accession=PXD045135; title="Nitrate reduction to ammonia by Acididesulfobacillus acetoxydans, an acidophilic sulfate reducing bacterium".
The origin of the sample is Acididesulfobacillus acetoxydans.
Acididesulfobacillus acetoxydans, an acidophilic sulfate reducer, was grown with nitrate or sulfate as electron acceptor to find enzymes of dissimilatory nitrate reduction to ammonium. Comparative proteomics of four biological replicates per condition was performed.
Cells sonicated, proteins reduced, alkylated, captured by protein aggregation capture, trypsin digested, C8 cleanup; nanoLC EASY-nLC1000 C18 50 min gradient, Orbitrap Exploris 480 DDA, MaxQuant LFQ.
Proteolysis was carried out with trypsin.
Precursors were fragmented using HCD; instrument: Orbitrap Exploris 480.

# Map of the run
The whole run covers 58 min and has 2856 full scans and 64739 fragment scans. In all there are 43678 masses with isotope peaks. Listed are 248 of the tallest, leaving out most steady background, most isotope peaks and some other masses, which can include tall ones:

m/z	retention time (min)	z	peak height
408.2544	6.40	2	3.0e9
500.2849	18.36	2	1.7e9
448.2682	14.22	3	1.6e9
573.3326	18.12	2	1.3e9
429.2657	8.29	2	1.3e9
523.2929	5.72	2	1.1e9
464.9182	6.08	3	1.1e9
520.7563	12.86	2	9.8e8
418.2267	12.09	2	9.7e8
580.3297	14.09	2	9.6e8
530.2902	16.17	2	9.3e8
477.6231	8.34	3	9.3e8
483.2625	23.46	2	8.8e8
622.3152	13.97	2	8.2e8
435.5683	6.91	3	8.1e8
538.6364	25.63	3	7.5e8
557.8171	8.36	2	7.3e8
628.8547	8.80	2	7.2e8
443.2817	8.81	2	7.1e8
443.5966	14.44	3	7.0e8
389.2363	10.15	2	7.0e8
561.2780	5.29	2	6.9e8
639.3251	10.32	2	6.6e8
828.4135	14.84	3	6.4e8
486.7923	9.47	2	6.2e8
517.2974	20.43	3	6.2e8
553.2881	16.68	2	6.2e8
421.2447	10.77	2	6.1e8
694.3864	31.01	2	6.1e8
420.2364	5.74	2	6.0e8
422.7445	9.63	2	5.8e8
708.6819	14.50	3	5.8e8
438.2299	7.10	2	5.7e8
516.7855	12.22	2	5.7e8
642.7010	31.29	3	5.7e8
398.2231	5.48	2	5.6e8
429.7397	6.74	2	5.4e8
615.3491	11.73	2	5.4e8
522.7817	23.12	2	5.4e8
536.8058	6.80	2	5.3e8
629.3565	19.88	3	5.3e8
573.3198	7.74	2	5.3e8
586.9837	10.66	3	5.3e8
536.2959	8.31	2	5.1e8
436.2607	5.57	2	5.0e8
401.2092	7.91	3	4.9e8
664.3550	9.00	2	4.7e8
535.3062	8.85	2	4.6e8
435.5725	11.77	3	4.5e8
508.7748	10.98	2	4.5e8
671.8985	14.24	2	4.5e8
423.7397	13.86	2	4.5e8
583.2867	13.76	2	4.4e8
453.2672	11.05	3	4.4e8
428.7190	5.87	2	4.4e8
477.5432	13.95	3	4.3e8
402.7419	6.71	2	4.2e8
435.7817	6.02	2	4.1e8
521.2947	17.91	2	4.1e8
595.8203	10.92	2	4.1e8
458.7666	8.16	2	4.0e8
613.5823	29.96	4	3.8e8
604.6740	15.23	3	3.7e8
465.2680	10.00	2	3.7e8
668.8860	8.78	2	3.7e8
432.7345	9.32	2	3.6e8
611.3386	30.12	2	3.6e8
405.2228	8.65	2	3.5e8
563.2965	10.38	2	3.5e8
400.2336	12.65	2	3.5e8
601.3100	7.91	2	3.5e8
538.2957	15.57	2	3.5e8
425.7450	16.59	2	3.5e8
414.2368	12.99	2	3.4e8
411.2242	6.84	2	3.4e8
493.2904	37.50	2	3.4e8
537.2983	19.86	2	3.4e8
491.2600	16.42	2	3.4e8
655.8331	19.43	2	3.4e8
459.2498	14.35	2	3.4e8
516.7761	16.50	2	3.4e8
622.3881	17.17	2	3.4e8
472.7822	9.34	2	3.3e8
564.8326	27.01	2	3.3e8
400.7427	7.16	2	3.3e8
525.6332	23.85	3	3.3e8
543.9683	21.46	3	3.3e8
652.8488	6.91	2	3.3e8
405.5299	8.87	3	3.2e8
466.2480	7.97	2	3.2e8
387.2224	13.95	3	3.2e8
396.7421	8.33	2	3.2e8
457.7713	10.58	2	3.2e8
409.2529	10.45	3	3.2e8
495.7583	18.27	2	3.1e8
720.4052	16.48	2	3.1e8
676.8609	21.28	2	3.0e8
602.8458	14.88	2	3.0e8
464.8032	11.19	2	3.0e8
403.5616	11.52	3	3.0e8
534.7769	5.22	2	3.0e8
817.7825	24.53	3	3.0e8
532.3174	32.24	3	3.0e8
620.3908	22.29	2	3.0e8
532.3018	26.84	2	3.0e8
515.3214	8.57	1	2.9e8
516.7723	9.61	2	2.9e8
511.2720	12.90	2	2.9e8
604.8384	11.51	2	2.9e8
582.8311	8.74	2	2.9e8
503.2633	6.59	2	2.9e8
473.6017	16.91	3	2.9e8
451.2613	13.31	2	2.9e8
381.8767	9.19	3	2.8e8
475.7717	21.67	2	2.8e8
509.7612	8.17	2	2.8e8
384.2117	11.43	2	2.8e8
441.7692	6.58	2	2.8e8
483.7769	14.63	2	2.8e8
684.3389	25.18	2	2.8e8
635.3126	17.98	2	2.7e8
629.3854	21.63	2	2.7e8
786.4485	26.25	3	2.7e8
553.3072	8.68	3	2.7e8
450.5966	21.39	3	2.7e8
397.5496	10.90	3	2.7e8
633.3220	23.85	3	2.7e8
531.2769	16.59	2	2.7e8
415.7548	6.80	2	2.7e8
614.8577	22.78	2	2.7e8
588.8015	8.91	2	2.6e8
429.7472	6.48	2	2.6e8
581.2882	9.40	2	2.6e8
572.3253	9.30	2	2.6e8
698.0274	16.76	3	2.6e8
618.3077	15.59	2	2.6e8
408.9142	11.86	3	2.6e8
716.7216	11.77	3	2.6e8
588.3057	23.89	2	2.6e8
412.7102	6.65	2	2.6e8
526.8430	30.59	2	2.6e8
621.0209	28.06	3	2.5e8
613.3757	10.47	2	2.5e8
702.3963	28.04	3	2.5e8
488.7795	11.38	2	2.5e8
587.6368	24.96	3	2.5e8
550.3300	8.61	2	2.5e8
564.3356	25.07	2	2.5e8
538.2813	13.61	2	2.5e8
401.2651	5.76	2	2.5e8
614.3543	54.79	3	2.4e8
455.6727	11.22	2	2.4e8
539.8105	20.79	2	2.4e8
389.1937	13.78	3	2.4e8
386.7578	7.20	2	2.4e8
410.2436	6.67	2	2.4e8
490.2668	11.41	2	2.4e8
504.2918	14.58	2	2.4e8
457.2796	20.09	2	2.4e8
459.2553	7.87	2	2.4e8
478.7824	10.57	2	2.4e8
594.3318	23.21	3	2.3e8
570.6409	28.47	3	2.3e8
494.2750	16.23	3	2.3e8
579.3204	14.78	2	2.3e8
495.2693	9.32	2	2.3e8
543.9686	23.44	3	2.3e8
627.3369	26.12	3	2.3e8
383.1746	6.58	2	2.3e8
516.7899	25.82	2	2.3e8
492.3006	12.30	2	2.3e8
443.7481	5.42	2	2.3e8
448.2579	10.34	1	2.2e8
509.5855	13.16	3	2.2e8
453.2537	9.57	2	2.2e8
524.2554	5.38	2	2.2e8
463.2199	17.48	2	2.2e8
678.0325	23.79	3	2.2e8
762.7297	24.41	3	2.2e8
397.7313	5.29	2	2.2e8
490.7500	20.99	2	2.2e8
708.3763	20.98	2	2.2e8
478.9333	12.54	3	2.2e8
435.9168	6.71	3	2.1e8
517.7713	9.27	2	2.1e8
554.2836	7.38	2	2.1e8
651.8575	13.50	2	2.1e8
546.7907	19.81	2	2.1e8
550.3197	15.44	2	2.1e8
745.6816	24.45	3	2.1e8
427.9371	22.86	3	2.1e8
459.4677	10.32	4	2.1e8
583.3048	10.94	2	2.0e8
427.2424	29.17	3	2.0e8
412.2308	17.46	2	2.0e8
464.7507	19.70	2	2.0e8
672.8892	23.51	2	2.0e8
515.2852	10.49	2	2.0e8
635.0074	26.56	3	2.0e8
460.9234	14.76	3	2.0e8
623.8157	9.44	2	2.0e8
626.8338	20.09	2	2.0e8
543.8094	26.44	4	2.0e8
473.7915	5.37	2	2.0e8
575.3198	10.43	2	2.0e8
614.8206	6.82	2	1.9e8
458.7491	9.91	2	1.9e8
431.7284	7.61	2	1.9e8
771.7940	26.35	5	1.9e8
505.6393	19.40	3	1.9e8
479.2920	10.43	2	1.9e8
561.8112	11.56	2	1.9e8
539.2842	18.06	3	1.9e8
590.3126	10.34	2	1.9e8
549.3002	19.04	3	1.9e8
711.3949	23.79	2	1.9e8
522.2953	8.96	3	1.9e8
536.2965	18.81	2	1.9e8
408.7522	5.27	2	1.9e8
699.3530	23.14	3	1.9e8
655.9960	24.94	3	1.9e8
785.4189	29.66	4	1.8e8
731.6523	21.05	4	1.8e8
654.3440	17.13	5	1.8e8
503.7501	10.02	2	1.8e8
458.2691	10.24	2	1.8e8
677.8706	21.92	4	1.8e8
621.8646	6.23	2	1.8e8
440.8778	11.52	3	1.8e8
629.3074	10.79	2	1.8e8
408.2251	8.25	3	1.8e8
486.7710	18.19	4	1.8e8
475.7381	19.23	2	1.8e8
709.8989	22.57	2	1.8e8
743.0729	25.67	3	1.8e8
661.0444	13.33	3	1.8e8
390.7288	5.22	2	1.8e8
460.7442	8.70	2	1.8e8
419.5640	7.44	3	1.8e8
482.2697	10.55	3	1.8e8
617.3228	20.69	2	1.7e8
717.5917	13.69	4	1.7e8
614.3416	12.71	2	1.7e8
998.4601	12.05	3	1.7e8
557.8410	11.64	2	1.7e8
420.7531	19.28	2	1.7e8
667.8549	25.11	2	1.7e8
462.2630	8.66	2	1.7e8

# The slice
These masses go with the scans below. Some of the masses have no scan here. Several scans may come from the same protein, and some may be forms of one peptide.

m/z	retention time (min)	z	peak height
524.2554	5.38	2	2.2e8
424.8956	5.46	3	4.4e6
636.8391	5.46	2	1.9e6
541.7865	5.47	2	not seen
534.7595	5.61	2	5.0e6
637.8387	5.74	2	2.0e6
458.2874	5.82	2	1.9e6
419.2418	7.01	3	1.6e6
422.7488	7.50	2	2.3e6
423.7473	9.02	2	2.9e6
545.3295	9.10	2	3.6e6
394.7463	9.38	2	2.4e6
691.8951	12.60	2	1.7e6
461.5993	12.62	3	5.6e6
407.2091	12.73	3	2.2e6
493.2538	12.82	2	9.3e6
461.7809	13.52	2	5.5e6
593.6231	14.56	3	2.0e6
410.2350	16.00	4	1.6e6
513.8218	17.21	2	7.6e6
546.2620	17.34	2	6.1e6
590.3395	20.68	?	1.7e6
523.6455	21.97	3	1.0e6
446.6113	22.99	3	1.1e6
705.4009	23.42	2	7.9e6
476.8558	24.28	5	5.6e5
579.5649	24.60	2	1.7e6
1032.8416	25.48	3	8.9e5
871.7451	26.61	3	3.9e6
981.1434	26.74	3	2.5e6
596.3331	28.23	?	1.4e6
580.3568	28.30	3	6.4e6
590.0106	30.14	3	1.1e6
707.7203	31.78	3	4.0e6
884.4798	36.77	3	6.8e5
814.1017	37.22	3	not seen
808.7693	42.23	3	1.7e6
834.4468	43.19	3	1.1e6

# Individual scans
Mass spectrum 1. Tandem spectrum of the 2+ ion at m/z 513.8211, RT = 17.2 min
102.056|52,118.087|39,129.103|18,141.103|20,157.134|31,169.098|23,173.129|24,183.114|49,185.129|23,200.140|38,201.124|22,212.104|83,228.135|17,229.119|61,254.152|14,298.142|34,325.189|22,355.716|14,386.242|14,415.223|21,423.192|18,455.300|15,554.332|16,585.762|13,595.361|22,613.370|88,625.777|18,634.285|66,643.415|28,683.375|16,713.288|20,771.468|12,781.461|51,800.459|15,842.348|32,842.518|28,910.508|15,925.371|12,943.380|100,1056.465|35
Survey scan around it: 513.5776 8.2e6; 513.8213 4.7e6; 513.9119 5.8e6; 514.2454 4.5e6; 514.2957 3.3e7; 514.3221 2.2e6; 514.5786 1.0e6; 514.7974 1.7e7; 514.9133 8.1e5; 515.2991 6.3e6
Best candidate: ALAQAGVVGIK 90%
Labelled peaks: y1-18 at 129.103; a2 at 157.134; b2 at 185.129; y8(2+) at 386.242; y7 at 643.415; y8 at 771.468; y9 at 842.518
Further peaks fit a co-eluting peptide: NLKVSAPAEV [z=2] - y1 at 118.087; b2 at 228.135; y4 at 415.223; b4 at 455.300; b6 at 613.370; b8 at 781.461; y8 at 800.459; b9 at 910.508

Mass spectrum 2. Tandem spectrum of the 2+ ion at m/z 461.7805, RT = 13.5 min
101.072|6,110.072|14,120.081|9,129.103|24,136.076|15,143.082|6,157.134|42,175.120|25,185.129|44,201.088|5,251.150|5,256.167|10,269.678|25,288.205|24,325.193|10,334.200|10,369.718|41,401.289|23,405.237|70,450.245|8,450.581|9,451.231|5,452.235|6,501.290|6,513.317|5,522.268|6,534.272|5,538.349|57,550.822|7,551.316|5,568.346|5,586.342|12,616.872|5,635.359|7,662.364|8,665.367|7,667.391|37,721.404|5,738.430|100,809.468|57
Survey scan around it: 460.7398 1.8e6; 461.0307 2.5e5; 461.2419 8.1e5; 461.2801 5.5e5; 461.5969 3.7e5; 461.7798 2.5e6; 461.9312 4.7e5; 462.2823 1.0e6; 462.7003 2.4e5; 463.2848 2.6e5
Best candidate: LAAEHLLR 99%
Labelled peaks: immonium H at 110.072; internal AA at 143.082; a2 at 157.134; y1 at 175.120; b2 at 185.129; internal AE at 201.088; internal HL at 251.150; b3 at 256.167; y4(2+) at 269.678; y2 at 288.205; y5-18(2+) at 325.193; y5(2+) at 334.200; y6(2+) at 369.718; y3 at 401.289; y7(2+) at 405.237; internal AEHL at 451.231; b5 at 522.268; y4 at 538.349; b6 at 635.359; y5 at 667.391; y6-17 at 721.404; y6 at 738.430; y7 at 809.468

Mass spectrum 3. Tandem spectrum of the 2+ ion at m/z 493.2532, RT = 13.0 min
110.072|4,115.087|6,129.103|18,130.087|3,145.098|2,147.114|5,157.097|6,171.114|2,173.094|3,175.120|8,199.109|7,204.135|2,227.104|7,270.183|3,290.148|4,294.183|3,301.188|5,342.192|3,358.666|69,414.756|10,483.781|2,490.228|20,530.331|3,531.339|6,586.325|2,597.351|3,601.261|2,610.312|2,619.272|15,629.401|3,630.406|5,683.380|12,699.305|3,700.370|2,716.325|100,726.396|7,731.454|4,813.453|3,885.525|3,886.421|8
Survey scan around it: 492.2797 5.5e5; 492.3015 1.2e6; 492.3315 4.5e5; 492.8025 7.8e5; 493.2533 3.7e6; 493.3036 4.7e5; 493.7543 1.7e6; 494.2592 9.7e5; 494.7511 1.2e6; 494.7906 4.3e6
Best candidate: VGIPEAEDR 99%
Labelled peaks: a2 at 129.103; b2 at 157.097; internal GI at 171.114; y1 at 175.120; internal PE-28 at 199.109; internal PE at 227.104; b3 at 270.183; y2 at 290.148; y6(2+) at 358.666; y4 at 490.228; y5-18 at 601.261; y5 at 619.272; y6-17 at 699.305; y6 at 716.325

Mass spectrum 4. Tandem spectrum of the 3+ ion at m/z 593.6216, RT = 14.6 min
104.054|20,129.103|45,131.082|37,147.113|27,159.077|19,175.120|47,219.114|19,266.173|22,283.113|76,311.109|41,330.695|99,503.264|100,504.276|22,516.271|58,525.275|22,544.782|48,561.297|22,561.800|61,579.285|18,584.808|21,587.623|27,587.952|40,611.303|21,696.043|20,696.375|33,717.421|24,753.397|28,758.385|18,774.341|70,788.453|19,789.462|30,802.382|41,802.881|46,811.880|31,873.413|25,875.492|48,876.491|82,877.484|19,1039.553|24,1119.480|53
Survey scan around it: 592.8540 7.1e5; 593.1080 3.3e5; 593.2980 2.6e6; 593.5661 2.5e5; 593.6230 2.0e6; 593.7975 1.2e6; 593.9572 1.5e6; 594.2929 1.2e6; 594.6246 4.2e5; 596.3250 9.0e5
Best candidate: SANERTDVMDEVTRR 99%
Labelled peaks: immonium M at 104.054; a2 at 131.082; b2 at 159.077; y1 at 175.120; y4(2+) at 266.173; y5(2+) at 330.695; y8(2+) at 503.264; prec-18(3+) at 587.623; prec-17(3+) at 587.952; y10(2+) at 611.303; y6-17 at 758.385; b7 at 774.341; y13-17(2+) at 802.382; b14(2+) at 802.881; b8 at 873.413; b10 at 1119.480

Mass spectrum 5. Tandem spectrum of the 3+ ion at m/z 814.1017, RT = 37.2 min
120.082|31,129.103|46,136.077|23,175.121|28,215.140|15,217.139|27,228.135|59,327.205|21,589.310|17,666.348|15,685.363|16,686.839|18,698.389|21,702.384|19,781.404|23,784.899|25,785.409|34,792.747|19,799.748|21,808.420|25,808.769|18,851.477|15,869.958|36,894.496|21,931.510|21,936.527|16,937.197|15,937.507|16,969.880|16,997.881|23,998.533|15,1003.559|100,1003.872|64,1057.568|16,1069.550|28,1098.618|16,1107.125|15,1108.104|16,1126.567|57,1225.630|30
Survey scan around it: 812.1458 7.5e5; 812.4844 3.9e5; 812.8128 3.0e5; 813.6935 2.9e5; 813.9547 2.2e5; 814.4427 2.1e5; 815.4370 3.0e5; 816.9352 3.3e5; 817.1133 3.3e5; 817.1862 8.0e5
Best candidate: INVFDILGPVM[Oxidation]VGPSSSHTAGAVR 90%
Labelled peaks: immonium F at 120.082; y1 at 175.121; b2 at 228.135; b3 at 327.205; b5 at 589.310; b6-17 at 685.363; y14(2+) at 686.839; b6 at 702.384; y8-17 at 781.404; y16(2+) at 784.899; prec-17(3+) at 808.420; y18(2+) at 869.958; y11 at 1069.550; y12 at 1126.567; y13 at 1225.630

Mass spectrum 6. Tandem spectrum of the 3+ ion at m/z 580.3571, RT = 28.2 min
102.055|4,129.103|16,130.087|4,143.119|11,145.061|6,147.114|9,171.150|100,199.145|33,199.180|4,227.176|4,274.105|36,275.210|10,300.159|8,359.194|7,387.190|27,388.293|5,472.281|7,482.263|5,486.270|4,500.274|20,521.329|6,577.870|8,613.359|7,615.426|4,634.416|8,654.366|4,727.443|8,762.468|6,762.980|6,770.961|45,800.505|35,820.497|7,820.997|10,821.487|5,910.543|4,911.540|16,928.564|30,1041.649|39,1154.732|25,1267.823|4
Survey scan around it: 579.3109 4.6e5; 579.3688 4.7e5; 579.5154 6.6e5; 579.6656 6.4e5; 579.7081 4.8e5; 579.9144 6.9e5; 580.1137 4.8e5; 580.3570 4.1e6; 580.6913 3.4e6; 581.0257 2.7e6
Best candidate: VVSGEILLQGQNLLKK 99%
Labelled peaks: immonium E at 102.055; y1-18 at 129.103; y1-17 at 130.087; internal SG at 145.061; y1 at 147.114; a2 at 171.150; b2 at 199.145; internal IL-28 at 199.180; internal IL at 227.176; internal SGE at 274.105; y2 at 275.210; internal GEI at 300.159; internal SGEI at 387.190; y3 at 388.293; y9(2+) at 521.329; y10(2+) at 577.870; y5 at 615.426; y11(2+) at 634.416; y13(2+) at 727.443; y14(2+) at 770.961; y7 at 800.505; y15(2+) at 820.497; y15(2+) 13C at 820.997; y8-17 at 911.540; y8 at 928.564; y9 at 1041.649; y10 at 1154.732; y11 at 1267.823

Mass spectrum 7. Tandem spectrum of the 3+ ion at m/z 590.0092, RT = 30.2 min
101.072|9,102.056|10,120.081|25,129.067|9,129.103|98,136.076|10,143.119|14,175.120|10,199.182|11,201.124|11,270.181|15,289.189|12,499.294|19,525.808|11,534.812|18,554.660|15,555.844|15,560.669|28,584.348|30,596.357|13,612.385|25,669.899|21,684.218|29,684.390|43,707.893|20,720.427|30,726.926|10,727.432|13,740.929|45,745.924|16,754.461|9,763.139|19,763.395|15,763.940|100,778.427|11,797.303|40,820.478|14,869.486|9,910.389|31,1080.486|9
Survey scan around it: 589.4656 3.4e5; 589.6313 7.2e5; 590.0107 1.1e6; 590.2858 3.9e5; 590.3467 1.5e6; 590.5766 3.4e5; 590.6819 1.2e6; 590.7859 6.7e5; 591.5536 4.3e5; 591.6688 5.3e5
Best candidate: GAISTDLAQSLPVLARR 90%
Labelled peaks: a2 at 101.072; b2 at 129.067; y1 at 175.120; y10(2+) at 555.844; y11(2+) at 612.385; y12(2+) at 669.899; y13(2+) at 720.427; y14(2+) at 763.940; y15(2+) at 820.478

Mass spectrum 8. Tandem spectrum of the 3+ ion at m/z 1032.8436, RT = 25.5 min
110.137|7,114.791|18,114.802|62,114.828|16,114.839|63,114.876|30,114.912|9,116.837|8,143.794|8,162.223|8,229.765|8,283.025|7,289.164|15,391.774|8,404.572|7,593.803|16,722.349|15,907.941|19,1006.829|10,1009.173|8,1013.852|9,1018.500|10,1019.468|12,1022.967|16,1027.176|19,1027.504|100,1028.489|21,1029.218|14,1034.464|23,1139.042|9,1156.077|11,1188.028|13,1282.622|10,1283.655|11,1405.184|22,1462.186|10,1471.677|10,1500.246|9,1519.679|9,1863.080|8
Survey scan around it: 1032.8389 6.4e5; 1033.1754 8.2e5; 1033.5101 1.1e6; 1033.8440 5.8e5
Best candidate: RINAVLQEENDELEQENRELQQENR 60%
Labelled peaks: y2 at 289.164; y9(2+) at 593.803; y11(2+) at 722.349; y14(2+) at 907.941; prec-17(3+) at 1027.176; y24-17(2+) at 1462.186

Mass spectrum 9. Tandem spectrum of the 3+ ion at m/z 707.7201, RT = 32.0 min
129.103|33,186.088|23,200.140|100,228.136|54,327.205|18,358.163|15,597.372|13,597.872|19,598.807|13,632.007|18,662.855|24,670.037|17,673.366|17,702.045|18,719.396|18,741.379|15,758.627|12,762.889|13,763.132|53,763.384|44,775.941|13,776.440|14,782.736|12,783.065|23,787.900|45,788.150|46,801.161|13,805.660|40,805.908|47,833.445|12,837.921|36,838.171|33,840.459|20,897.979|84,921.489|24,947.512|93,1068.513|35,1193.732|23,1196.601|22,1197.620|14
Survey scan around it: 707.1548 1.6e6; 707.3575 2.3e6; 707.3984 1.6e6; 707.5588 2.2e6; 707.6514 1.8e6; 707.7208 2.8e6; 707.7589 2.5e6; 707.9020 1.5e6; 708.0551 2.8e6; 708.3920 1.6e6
Best candidate: NLVDELIKKGEEEHQALR 90%
Labelled peaks: a2 at 200.140; b2 at 228.136; b3 at 327.205; internal DEL at 358.163; y10(2+) at 598.807; y16(3+) at 632.007; y11(2+) at 662.855; prec-17(3+) at 702.045; y12(2+) at 719.396; y13(2+) at 775.941; y13(2+) 13C at 776.440; y14(2+) at 840.459; y15(2+) at 897.979; y16(2+) at 947.512; y9 at 1068.513; y10 at 1196.601

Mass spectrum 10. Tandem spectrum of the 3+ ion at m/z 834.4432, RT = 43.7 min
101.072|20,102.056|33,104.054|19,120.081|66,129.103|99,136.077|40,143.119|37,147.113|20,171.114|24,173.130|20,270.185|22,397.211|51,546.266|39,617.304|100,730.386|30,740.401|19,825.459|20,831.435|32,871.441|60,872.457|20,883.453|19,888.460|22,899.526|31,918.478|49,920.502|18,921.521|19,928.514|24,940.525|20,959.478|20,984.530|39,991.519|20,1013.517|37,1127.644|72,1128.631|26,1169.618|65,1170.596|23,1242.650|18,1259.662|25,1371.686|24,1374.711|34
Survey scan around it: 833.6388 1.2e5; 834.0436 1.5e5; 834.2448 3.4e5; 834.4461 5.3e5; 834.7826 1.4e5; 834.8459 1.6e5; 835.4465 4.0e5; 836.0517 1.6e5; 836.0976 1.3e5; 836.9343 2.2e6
Best candidate: IRGNDIAMIFQDPMTSLNPVLR 90%
Labelled peaks: immonium Q at 101.072; immonium M at 104.054; immonium F at 120.081; b7 at 740.401; b8 at 871.441; y15-18(2+) at 872.457; y8 at 899.526; b9 at 984.530; y10 at 1127.644; y11 at 1242.650; b11 at 1259.662

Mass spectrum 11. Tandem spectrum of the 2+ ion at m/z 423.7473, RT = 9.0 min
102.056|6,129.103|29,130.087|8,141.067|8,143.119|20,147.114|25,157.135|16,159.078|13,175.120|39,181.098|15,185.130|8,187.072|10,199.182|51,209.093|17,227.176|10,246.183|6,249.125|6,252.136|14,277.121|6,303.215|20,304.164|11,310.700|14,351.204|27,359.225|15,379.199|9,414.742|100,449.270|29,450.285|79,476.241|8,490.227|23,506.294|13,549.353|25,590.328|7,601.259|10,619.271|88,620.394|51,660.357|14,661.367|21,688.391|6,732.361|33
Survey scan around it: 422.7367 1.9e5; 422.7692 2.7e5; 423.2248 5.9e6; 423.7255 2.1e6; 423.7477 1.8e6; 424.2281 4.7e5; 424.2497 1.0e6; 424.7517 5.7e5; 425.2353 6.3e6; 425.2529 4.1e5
Best candidate: EPAVFKR 98%
Labelled peaks: a1 at 102.056; y1 at 175.120; b2-18 at 209.093; y2 at 303.215; y5(2+) at 310.700; y6(2+) at 359.225; b4-18 at 379.199; prec-18(2+) at 414.742; y3 at 450.285; y4 at 549.353; y5 at 620.394

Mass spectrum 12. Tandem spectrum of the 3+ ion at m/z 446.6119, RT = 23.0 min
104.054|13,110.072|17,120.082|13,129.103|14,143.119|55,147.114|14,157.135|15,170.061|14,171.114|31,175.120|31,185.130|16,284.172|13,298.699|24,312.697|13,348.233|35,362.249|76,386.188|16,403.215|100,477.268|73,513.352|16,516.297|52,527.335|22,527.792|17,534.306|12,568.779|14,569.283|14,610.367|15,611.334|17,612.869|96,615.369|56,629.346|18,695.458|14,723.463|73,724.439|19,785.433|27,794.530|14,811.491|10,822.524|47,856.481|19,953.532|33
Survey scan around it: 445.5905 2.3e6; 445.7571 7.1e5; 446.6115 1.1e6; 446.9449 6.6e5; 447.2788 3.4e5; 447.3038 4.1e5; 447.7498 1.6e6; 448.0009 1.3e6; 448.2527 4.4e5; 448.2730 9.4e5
Best candidate: IGTRVPVVLPMR 99%
Labelled peaks: immonium M at 104.054; a2 at 143.119; b2 at 171.114; y1 at 175.120; b6(2+) at 312.697; y3-17 at 386.188; y3 at 403.215; y4 at 516.297; b5 at 527.335; y11(2+) at 612.869; y5 at 615.369; a8 at 794.530; y7 at 811.491; b8 at 822.524

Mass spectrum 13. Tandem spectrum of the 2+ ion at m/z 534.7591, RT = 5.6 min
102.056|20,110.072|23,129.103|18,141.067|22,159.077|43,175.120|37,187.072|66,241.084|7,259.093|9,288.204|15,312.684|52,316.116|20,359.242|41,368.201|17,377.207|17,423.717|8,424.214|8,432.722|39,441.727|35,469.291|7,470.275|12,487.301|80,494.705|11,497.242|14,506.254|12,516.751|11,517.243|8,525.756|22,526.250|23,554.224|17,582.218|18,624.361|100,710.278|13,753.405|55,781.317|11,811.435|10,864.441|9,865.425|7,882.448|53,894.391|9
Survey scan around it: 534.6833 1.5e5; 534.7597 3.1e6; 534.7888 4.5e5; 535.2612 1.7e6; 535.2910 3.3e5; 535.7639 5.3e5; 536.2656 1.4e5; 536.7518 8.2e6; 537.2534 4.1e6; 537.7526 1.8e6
Best candidate: GEEEHQALR 99%
Labelled peaks: immonium E at 102.056; immonium H at 110.072; a2 at 159.077; y1 at 175.120; b2 at 187.072; internal EE-18 at 241.084; internal EE at 259.093; y2 at 288.204; y5(2+) at 312.684; b3 at 316.116; y3 at 359.242; y6-18(2+) at 368.201; y6(2+) at 377.207; y7-18(2+) at 432.722; y7(2+) at 441.727; y4-18 at 469.291; y4-17 at 470.275; y4 at 487.301; y8-18(2+) at 497.242; y8(2+) at 506.254; prec-18(2+) at 525.756; prec-17(2+) at 526.250; a5 at 554.224; b5 at 582.218; y5 at 624.361; b6 at 710.278; y6 at 753.405; b7 at 781.317; y7-18 at 864.441; y7-17 at 865.425; y7 at 882.448

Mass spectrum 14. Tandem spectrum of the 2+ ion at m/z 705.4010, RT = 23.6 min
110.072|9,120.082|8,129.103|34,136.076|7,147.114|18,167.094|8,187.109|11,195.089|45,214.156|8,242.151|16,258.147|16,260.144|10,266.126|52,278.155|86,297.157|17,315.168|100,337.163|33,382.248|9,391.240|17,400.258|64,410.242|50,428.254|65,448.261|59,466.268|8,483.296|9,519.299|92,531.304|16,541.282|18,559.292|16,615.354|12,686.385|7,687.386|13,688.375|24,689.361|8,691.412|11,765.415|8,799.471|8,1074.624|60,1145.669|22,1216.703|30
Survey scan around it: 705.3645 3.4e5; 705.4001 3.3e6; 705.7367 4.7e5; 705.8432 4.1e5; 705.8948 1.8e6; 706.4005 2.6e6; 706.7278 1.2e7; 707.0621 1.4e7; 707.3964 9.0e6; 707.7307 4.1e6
Best candidate: KPAGWLAPSLQNK 40%
Labelled peaks: y1-18 at 129.103; y1 at 147.114; y6 at 686.385
Further peaks fit a co-eluting peptide: GHAAPVLYAALAEK [z=2] - b2 at 195.089; b3 at 266.126; b4 at 337.163; y7 at 765.415; y10 at 1074.624

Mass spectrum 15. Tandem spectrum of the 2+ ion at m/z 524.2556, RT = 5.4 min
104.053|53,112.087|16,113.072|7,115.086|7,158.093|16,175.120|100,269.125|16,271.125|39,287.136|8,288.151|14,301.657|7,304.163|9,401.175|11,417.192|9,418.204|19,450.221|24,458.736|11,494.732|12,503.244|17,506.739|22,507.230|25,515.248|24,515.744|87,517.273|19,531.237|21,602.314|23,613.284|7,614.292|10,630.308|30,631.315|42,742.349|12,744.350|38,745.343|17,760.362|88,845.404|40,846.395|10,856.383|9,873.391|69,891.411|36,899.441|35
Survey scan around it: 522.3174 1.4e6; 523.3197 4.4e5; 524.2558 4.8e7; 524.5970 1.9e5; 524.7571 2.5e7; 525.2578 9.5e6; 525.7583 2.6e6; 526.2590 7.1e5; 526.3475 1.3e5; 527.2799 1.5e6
Best candidate: MRENVNER 99%
Labelled peaks: immonium M at 104.053; immonium R-17 at 112.087; y1-17 at 158.093; y1 at 175.120; b2-17 at 271.125; y2-17 at 287.136; b2 at 288.151; y2 at 304.163; y3-17 at 401.175; b3 at 417.192; y3 at 418.204; y7-17(2+) at 450.221; y7(2+) at 458.736; a4 at 503.244; prec-18(2+) at 515.248; prec-17(2+) at 515.744; y4 at 517.273; b4 at 531.237; a5 at 602.314; b5-17 at 613.284; y5-17 at 614.292; b5 at 630.308; y5 at 631.315; y6-18 at 742.349; b6 at 744.350; y6 at 760.362; a7 at 845.404; b7 at 873.391; y7-17 at 899.441

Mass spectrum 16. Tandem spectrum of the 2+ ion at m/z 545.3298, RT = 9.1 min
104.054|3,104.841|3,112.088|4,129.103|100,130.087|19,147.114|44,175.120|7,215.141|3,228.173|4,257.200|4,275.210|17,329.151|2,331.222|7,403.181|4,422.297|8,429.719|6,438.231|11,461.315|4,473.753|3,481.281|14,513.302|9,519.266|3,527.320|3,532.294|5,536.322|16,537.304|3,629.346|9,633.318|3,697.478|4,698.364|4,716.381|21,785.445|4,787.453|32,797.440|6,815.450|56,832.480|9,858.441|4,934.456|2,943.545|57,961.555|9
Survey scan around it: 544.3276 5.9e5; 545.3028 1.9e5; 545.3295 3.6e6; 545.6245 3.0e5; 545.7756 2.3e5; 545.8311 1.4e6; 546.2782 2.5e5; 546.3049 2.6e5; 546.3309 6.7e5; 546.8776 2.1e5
Best candidate: MDRILSVKK 99%
Labelled peaks: immonium M at 104.054; immonium R-17 at 112.088; y1-18 at 129.103; y1-17 at 130.087; y1 at 147.114; internal VK at 228.173; y2-18 at 257.200; y2 at 275.210; b3 at 403.181; y7(2+) at 422.297; y4 at 461.315; prec-18(2+) at 536.322; b5 at 629.346; b6-18 at 698.364; b6 at 716.381; a7 at 787.453; b7-18 at 797.440; b7 at 815.450; b8 at 943.545

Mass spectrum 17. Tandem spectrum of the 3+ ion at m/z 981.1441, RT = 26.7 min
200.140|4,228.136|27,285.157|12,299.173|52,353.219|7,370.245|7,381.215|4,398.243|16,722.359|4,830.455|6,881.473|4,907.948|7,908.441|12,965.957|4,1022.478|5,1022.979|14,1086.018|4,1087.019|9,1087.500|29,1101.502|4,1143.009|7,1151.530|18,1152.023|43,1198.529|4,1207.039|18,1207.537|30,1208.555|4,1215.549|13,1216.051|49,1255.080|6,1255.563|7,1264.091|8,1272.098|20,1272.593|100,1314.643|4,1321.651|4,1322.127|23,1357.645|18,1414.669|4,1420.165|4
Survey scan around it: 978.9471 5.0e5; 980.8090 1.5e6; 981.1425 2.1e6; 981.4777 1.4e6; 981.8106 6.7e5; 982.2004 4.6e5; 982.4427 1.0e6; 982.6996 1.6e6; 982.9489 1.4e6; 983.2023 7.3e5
Best candidate: INAVLQEEN[Deamidated]DELEQENRELQQENR 40%; INAVLQEENDELEQEN[Deamidated]RELQQENR 10%; INAVLQEENDELEQ[Deamidated]ENRELQQENR 5%; INAVLQEENDELEQENRELQQ[Deamidated]ENR 5%
Labelled peaks under the best match: a2 at 200.140; b2 at 228.136; internal NAV at 285.157; b3 at 299.173; b4-17 at 381.215; b4 at 398.243; y11(2+) at 722.359; y14(2+) at 907.948; y14(2+) 13C at 908.441; y16(2+) at 1022.979; y17(2+) at 1087.500; y18-18(2+) at 1143.009; y18(2+) at 1152.023; y19-18(2+) at 1207.039; y19-17(2+) at 1207.537; y19(2+) at 1216.051; y20-17(2+) at 1264.091; y20(2+) at 1272.593; y21(2+) at 1322.127; y22(2+) at 1357.645; y23(2+) at 1414.669

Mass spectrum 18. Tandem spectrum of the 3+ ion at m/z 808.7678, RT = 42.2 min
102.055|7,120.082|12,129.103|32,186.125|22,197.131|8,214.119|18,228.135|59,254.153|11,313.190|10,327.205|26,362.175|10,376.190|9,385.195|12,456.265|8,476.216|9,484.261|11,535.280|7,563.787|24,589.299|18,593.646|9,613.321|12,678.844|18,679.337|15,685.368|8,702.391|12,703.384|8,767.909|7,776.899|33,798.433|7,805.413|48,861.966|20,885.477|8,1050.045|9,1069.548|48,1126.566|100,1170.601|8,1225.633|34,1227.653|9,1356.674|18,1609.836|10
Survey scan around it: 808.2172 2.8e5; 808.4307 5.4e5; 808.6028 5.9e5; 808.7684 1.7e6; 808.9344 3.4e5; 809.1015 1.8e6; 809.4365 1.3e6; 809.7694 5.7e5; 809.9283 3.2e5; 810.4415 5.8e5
Compared with scan 5, the neutral mass is about 16.00 Da lighter. The peaks in common include that scan's b2, b3, b5, b6, y11, y12 and y13. Shifted by that mass, divided by the ion's charge: scan 5's y14(2+) to 678.844, y16(2+) to 776.899, y18(2+) to 861.966.
Best candidate: INVFDILGPVMVGPSSSHTAGAVR 90%
Labelled peaks: immonium F at 120.082; internal NV-28 at 186.125; internal PV at 197.131; internal NV at 214.119; b2 at 228.135; internal GPV at 254.153; b3 at 327.205; internal VFD at 362.175; internal FDI at 376.190; internal GPVM at 385.195; b4-18 at 456.265; internal NVFD at 476.216; internal PVMVG at 484.261; y11(2+) at 535.280; y12(2+) at 563.787; b5 at 589.299; y13(2+) at 613.321; y14(2+) at 678.844; b6-17 at 685.368; b6 at 702.391; y16-18(2+) at 767.909; y16(2+) at 776.899; y8 at 798.433; y17(2+) at 805.413; y18(2+) at 861.966; y11 at 1069.548; y12 at 1126.566; y13 at 1225.633; y14 at 1356.674; y17 at 1609.836

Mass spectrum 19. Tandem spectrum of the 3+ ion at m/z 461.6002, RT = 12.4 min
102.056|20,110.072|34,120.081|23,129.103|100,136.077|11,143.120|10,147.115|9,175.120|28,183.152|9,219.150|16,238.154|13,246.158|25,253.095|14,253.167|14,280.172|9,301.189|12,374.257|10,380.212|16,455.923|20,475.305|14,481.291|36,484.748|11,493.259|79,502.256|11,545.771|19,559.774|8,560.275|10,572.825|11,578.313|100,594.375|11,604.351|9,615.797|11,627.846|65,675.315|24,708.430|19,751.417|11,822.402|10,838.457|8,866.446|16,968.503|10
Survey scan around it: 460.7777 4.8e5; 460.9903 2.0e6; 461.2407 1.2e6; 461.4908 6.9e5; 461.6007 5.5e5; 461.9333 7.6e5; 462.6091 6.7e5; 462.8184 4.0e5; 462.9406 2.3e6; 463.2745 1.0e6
Best candidate: KVGIPEAEDRIR 99%
Labelled peaks: immonium E at 102.056; y1 at 175.120; y4(2+) at 280.172; y6(2+) at 380.212; prec-17(3+) at 455.923; y8-17(2+) at 484.748; y8(2+) at 493.259; y10(2+) at 578.313; y11(2+) at 627.846
Further peaks fit a co-eluting peptide: LRPNIEDHDFETKAR [z=4] - y2 at 246.158; y4 at 475.305; b4 at 481.291; b5 at 594.375; y6 at 751.417; y7 at 866.446

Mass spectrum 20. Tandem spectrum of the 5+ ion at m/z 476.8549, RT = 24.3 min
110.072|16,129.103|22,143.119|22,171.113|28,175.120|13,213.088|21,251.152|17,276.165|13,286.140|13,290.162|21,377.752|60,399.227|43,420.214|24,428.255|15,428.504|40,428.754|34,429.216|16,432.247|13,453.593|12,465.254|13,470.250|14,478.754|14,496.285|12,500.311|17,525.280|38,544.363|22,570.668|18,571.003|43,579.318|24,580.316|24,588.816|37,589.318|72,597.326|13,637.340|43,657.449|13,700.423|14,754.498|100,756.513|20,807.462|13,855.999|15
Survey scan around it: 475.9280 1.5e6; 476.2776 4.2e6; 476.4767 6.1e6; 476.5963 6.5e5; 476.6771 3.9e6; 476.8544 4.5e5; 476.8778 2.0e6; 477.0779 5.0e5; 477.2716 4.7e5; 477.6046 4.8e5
Best candidate: none found

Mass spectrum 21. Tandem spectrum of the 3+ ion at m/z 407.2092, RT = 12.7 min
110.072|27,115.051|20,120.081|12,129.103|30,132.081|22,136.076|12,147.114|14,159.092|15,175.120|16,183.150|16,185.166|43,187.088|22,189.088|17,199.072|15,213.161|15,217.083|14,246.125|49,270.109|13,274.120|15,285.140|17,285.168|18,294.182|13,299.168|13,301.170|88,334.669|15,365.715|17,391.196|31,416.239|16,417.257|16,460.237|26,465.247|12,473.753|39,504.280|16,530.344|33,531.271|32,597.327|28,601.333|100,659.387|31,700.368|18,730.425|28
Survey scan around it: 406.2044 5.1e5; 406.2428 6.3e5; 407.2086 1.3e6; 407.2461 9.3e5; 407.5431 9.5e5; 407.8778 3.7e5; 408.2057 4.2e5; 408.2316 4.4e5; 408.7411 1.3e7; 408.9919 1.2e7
Best candidate: SWDTAEINRK 99%
Labelled peaks: y1-18 at 129.103; y1 at 147.114; immonium W at 159.092; a2 at 246.125; b2 at 274.120; y6(2+) at 365.715; y7(2+) at 416.239; y3 at 417.257; y8(2+) at 473.753; y4 at 530.344; y5 at 659.387; y6 at 730.425

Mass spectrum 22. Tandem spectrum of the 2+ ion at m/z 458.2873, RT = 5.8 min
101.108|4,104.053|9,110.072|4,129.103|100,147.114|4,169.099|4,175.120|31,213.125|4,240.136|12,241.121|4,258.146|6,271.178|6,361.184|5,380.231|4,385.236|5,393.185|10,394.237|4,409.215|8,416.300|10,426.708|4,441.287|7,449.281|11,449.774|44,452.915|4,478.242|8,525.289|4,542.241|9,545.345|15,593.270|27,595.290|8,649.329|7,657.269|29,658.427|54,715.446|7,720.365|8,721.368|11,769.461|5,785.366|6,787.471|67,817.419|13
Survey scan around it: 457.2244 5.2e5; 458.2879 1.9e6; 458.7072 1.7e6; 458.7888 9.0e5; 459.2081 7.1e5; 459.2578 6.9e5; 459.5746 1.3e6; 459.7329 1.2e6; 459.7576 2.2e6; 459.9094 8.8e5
Best candidate: KELEKIR 90%
Labelled peaks: a1 at 101.108; y1 at 175.120; b2-18 at 240.136; b2-17 at 241.121; b2 at 258.146; y2-17 at 271.178; y6-18(2+) at 385.236; y6(2+) at 394.237; y3 at 416.300; prec-18(2+) at 449.281; prec-17(2+) at 449.774; y4 at 545.345; y5 at 658.427; y6-18 at 769.461; y6 at 787.471

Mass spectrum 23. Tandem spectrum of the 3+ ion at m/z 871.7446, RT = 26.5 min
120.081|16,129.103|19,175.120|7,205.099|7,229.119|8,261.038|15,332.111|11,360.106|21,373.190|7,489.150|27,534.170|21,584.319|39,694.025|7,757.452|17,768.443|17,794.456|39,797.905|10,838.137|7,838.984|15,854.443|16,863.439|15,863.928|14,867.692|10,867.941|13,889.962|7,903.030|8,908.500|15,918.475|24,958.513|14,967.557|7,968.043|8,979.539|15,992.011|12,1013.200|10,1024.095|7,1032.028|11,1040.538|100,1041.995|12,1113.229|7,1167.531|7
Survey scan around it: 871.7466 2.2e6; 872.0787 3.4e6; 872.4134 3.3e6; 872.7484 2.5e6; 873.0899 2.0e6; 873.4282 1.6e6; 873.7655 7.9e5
Best candidate: unidentified

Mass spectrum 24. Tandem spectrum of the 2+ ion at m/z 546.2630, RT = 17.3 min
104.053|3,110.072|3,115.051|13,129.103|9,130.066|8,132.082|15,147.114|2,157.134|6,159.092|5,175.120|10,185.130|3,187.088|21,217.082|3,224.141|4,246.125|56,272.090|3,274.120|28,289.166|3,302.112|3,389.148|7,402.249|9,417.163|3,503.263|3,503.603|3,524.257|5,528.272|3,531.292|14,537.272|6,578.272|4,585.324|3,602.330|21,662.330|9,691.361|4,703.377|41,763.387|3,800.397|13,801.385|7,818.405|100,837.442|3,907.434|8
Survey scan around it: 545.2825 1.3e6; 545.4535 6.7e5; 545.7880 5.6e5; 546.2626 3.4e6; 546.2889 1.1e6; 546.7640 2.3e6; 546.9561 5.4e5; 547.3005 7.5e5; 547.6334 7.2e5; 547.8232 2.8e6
Compared with scan 21, this peptide measures about 128.09 Da lighter. Recurring here: that scan's b2. Shifted by that mass: that scan's y3 to 289.166 (y2 here), y4 to 402.249 (y3 here), y5 to 531.292 (y4 here), y6 to 602.330 (y5 here).
Best candidate: SWDTAEINR 99%
Labelled peaks: immonium W at 159.092; y1 at 175.120; internal DT at 217.082; a2 at 246.125; b2 at 274.120; y2 at 289.166; b3 at 389.148; y3 at 402.249; internal DTAE at 417.163; y4 at 531.292; y5 at 602.330; y6 at 703.377; y7-18 at 800.397; y7-17 at 801.385; y7 at 818.405

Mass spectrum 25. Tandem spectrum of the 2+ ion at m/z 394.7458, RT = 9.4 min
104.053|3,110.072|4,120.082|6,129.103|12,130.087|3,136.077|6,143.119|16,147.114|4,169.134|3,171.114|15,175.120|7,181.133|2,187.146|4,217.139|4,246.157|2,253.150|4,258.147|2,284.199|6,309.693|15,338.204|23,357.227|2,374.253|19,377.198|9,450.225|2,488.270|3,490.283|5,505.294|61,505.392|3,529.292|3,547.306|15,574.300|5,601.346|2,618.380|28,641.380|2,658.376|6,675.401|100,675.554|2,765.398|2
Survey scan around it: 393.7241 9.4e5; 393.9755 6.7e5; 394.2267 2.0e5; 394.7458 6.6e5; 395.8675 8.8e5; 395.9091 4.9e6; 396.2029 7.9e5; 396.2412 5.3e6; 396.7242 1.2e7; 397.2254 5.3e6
Best candidate: LGLMARK 98%
Labelled peaks: immonium M at 104.053; y1-18 at 129.103; y1-17 at 130.087; a2 at 143.119; y1 at 147.114; b2 at 171.114; y4(2+) at 253.150; b3 at 284.199; y5(2+) at 309.693; y6(2+) at 338.204; y3-17 at 357.227; y3 at 374.253; y4-17 at 488.270; y4 at 505.294; y5 at 618.380; y6-17 at 658.376; y6 at 675.401

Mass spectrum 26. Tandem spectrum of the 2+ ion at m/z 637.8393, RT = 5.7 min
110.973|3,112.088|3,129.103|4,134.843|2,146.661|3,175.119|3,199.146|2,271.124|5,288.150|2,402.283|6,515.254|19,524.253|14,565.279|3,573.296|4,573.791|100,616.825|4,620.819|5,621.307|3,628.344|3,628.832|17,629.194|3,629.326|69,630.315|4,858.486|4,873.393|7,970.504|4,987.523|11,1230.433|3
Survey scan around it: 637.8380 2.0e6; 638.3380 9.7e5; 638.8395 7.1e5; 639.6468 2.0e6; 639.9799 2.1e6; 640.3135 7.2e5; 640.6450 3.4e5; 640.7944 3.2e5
Relative to scan 15, this peptide measures about 227.17 Da heavier. Shared peaks include that scan's b2, b5 and b7. Shifted by that mass: scan 15's y1 to 402.283 (y3 here), y5 to 858.486 (y7 here), y6 to 987.523 (y8 here).
Best candidate: MRENVNERVK 99%
Labelled peaks: immonium R-17 at 112.088; y1-18 at 129.103; b2-17 at 271.124; b2 at 288.150; y3 at 402.283; b8(2+) at 515.254; y5-17 at 628.344; prec-18(2+) at 628.832; prec-17(2+) at 629.326; b5 at 630.315; y7 at 858.486; b7 at 873.393; y8-17 at 970.504; y8 at 987.523

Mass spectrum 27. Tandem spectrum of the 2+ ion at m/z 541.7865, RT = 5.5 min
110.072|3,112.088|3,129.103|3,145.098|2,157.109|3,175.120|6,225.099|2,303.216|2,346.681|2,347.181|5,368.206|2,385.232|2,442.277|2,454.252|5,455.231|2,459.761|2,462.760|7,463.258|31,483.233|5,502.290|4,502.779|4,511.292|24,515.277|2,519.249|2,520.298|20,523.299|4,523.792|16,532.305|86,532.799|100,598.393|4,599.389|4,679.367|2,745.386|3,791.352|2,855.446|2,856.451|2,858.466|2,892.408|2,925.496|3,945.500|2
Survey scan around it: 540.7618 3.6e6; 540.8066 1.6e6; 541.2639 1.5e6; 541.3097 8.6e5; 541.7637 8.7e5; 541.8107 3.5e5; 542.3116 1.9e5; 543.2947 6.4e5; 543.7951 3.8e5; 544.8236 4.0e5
Best candidate: HSLPTEDKR 90%
Labelled peaks: immonium H at 110.072; immonium R-17 at 112.088; y1-18 at 157.109; y1 at 175.120; b2 at 225.099; y2 at 303.216; y6 at 745.386; y7 at 858.466; y8 at 945.500

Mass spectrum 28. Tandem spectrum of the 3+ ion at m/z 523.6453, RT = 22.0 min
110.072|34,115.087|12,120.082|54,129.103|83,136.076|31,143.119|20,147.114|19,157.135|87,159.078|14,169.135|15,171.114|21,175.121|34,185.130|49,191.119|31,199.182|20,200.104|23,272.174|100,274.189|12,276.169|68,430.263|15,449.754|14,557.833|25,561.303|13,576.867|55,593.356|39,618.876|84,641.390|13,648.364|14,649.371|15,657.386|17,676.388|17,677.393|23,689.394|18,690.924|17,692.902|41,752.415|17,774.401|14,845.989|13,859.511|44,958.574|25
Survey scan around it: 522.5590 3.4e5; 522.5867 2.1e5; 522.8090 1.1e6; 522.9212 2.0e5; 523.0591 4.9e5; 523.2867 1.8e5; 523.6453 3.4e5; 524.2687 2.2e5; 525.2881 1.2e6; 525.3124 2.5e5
Best candidate: ALAQAGVVGIKGLDTR 99%
Labelled peaks: a2 at 157.135; y1 at 175.121; b2 at 185.130; y2 at 276.169; y11(2+) at 557.833; y5 at 561.303; y12(2+) at 593.356; y13(2+) at 657.386; y6 at 689.394; y14(2+) at 692.902; y8 at 859.511; y9 at 958.574

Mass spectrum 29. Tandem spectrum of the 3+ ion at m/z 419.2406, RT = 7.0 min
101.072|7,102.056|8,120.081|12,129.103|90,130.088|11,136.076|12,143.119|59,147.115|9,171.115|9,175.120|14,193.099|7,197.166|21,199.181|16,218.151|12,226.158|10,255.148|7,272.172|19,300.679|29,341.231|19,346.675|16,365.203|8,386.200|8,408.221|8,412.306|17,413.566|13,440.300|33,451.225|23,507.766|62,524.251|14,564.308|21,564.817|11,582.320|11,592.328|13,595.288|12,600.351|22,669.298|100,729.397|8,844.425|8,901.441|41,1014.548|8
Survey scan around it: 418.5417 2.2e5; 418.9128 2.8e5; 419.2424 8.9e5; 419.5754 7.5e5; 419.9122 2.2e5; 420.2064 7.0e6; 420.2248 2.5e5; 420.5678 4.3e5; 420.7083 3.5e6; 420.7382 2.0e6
Best candidate: KILGDEPREAK 99%
Labelled peaks: immonium E at 102.056; y1-18 at 129.103; y1-17 at 130.088; y1 at 147.115; y2 at 218.151; y5(2+) at 300.679; y6(2+) at 365.203; prec-17(3+) at 413.566; y8(2+) at 451.225; y9(2+) at 507.766; y10(2+) at 564.308; y5 at 600.351; y6 at 729.397; y7 at 844.425; y8 at 901.441

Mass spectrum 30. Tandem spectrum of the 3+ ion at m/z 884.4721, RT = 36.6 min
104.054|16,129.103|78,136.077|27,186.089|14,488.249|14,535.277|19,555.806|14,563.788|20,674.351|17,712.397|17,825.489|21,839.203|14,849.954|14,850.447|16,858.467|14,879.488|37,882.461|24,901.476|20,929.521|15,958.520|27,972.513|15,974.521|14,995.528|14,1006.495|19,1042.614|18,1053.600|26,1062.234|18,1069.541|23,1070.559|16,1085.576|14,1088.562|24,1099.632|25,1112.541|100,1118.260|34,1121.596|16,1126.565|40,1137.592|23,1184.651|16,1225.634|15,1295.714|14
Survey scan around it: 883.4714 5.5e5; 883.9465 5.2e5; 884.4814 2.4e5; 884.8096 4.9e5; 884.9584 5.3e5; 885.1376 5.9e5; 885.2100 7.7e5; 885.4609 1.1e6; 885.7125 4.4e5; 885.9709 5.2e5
Relative to scan 18, the neutral mass is about 227.11 Da heavier. The peaks in common include scan 18's y11, y11(2+), y12, y12(2+) and y13. Moved by the same mass: scan 18's b6 to 929.521 (b8 here).
Best candidate: ARINVFDILGPVMVGPSSSHTAGAVR 60%
Labelled peaks: immonium M at 104.054; y11(2+) at 535.277; y12(2+) at 563.788; b8 at 929.521; b9 at 1042.614; y11 at 1069.541; b10 at 1099.632; y12 at 1126.565; y13 at 1225.634

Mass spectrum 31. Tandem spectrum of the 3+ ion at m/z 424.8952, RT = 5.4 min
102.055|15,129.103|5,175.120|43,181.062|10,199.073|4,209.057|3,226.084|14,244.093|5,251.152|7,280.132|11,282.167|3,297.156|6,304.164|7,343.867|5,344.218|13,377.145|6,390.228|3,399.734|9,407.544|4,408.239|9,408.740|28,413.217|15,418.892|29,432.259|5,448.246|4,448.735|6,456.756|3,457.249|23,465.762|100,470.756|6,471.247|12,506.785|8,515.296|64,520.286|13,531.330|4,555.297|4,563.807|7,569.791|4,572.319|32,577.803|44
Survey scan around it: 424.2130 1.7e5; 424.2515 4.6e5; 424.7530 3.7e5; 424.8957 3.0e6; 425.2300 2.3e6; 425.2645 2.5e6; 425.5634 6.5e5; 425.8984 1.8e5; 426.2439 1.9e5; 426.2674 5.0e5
Best candidate: ENVNERVKER 99%
Labelled peaks: a1 at 102.055; y1 at 175.120; b2-18 at 226.084; b2 at 244.093; y2 at 304.164; y8(3+) at 343.867; y5(2+) at 344.218; y6-18(2+) at 399.734; y6(2+) at 408.740; prec-18(3+) at 418.892; y3 at 432.259; y7-18(2+) at 456.756; y7-17(2+) at 457.249; y7(2+) at 465.762; y8-17(2+) at 506.785; y8(2+) at 515.296; y4 at 531.330; y9-17(2+) at 563.807; y9(2+) at 572.319

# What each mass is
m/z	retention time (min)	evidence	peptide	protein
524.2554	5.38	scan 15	MRENVNER	Polyhydroxyalkanoate synthesis regulator (A0A8S0WEJ7)
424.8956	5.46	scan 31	ENVNERVKER	Polyhydroxyalkanoate synthesis regulator (A0A8S0WEJ7)
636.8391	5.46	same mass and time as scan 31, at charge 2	ENVNERVKER	Polyhydroxyalkanoate synthesis regulator (A0A8S0WEJ7)
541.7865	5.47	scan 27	HSLPTEDKR	Glycosyltransferase family 36 (A0A8S0WYD3)
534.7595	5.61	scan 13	GEEEHQALR	Polyhydroxyalkanoate synthesis regulator (A0A8S0WEJ7)
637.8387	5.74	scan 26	MRENVNERVK	Polyhydroxyalkanoate synthesis regulator (A0A8S0WEJ7)
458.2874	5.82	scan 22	KELEKIR	ABC transporter (A0A8S0VXQ4)
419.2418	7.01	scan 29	KILGDEPREAK	L-serine deaminase (A0A8S0WQN3)
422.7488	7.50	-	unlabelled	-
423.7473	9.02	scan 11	EPAVFKR	Glycosyltransferase family 36 (A0A8S0WYD3)
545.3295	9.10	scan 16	MDRILSVKK	Uncharacterized protein (A0A8S0VXJ7)
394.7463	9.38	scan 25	LGLMARK	L-serine deaminase (A0A8S0WQN3)
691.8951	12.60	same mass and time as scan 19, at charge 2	KVGIPEAEDRIR	ABC transporter (A0A8S0VXQ4)
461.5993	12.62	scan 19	KVGIPEAEDRIR	ABC transporter (A0A8S0VXQ4)
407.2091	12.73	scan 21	SWDTAEINRK	Uncharacterized protein (A0A8S0VXJ7)
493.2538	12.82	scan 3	VGIPEAEDR	ABC transporter (A0A8S0VXQ4)
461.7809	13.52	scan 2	LAAEHLLR	HTH-type transcriptional repressor PurR (A0A8S0Y318)
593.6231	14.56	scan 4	SANERTDVMDEVTRR	Uncharacterized protein (A0A8S0VXJ7)
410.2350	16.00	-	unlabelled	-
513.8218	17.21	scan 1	ALAQAGVVGIK	carA
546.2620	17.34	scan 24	SWDTAEINR	Uncharacterized protein (A0A8S0VXJ7)
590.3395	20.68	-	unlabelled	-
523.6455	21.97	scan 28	ALAQAGVVGIKGLDTR	carA
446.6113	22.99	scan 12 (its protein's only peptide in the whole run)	IGTRVPVVLPMR	L-lysine 2,3-aminomutase (A0A8S0WP87) (rests on one peptide)
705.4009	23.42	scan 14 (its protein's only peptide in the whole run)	KPAGWLAPSLQNK (only a guess)	HNH endonuclease (A0A8S0WGU4), if the peptide is right (rests on one peptide)
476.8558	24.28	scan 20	unlabelled	-
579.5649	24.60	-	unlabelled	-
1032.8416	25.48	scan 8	RINAVLQEENDELEQENRELQQENR (uncertain)	Uncharacterized protein (A0A8S0VXJ7), if the peptide is right
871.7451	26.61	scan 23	unlabelled	-
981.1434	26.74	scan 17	INAVLQEEN[Deamidated]DELEQENRELQQENR (only a guess)	Uncharacterized protein (A0A8S0VXJ7), if the peptide is right
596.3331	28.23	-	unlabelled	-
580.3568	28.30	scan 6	VVSGEILLQGQNLLKK	ABC transporter (A0A8S0VXQ4)
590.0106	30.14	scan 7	GAISTDLAQSLPVLARR	carA
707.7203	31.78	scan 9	NLVDELIKKGEEEHQALR	Polyhydroxyalkanoate synthesis regulator (A0A8S0WEJ7)
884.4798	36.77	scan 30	ARINVFDILGPVMVGPSSSHTAGAVR (uncertain)	L-serine deaminase (A0A8S0WQN3), if the peptide is right
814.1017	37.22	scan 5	INVFDILGPVM[Oxidation]VGPSSSHTAGAVR	L-serine deaminase (A0A8S0WQN3)
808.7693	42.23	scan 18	INVFDILGPVMVGPSSSHTAGAVR	L-serine deaminase (A0A8S0WQN3)
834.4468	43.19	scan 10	IRGNDIAMIFQDPMTSLNPVLR	ABC transporter (A0A8S0VXQ4)

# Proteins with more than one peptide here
- Scans 1, 7 and 28: 3 peptides of Carbamoyl phosphate synthase small chain (carA, A0A8S0W703). These scans cover residues 99-114 and 128-144 of its 521 residues.
- Scans 3, 6, 10, 19 and 22: 5 peptides of ABC transporter (DEACI_2836, A0A8S0VXQ4). These scans cover residues 65-80, 83-109 and 139-150 of its 323 residues.
- Scans 4, 16, 21 and 24: 4 peptides of Uncharacterized protein (DEACI_2648, A0A8S0VXJ7). These scans cover residues 1-9, 14-28 and 39-48 of its 105 residues. Scans 8 and 17 may belong here too.
- Scans 5, 18, 25 and 29: 3 peptides of L-serine deaminase (DEACI_0847, A0A8S0WQN3). These scans cover residues 4-44 of its 223 residues. Scan 30 may belong here too.
- Scans 9, 13, 15, 26 and 31: 5 peptides of Polyhydroxyalkanoate synthesis regulator (DEACI_0844, A0A8S0WEJ7). These scans cover residues 43-60 and 63-74 of its 107 residues.
- Scans 11 and 27: 2 peptides of Glycosyltransferase family 36 (DEACI_2088, A0A8S0WYD3). These scans cover residues 1648-1656 and 2196-2202 of its 3060 residues.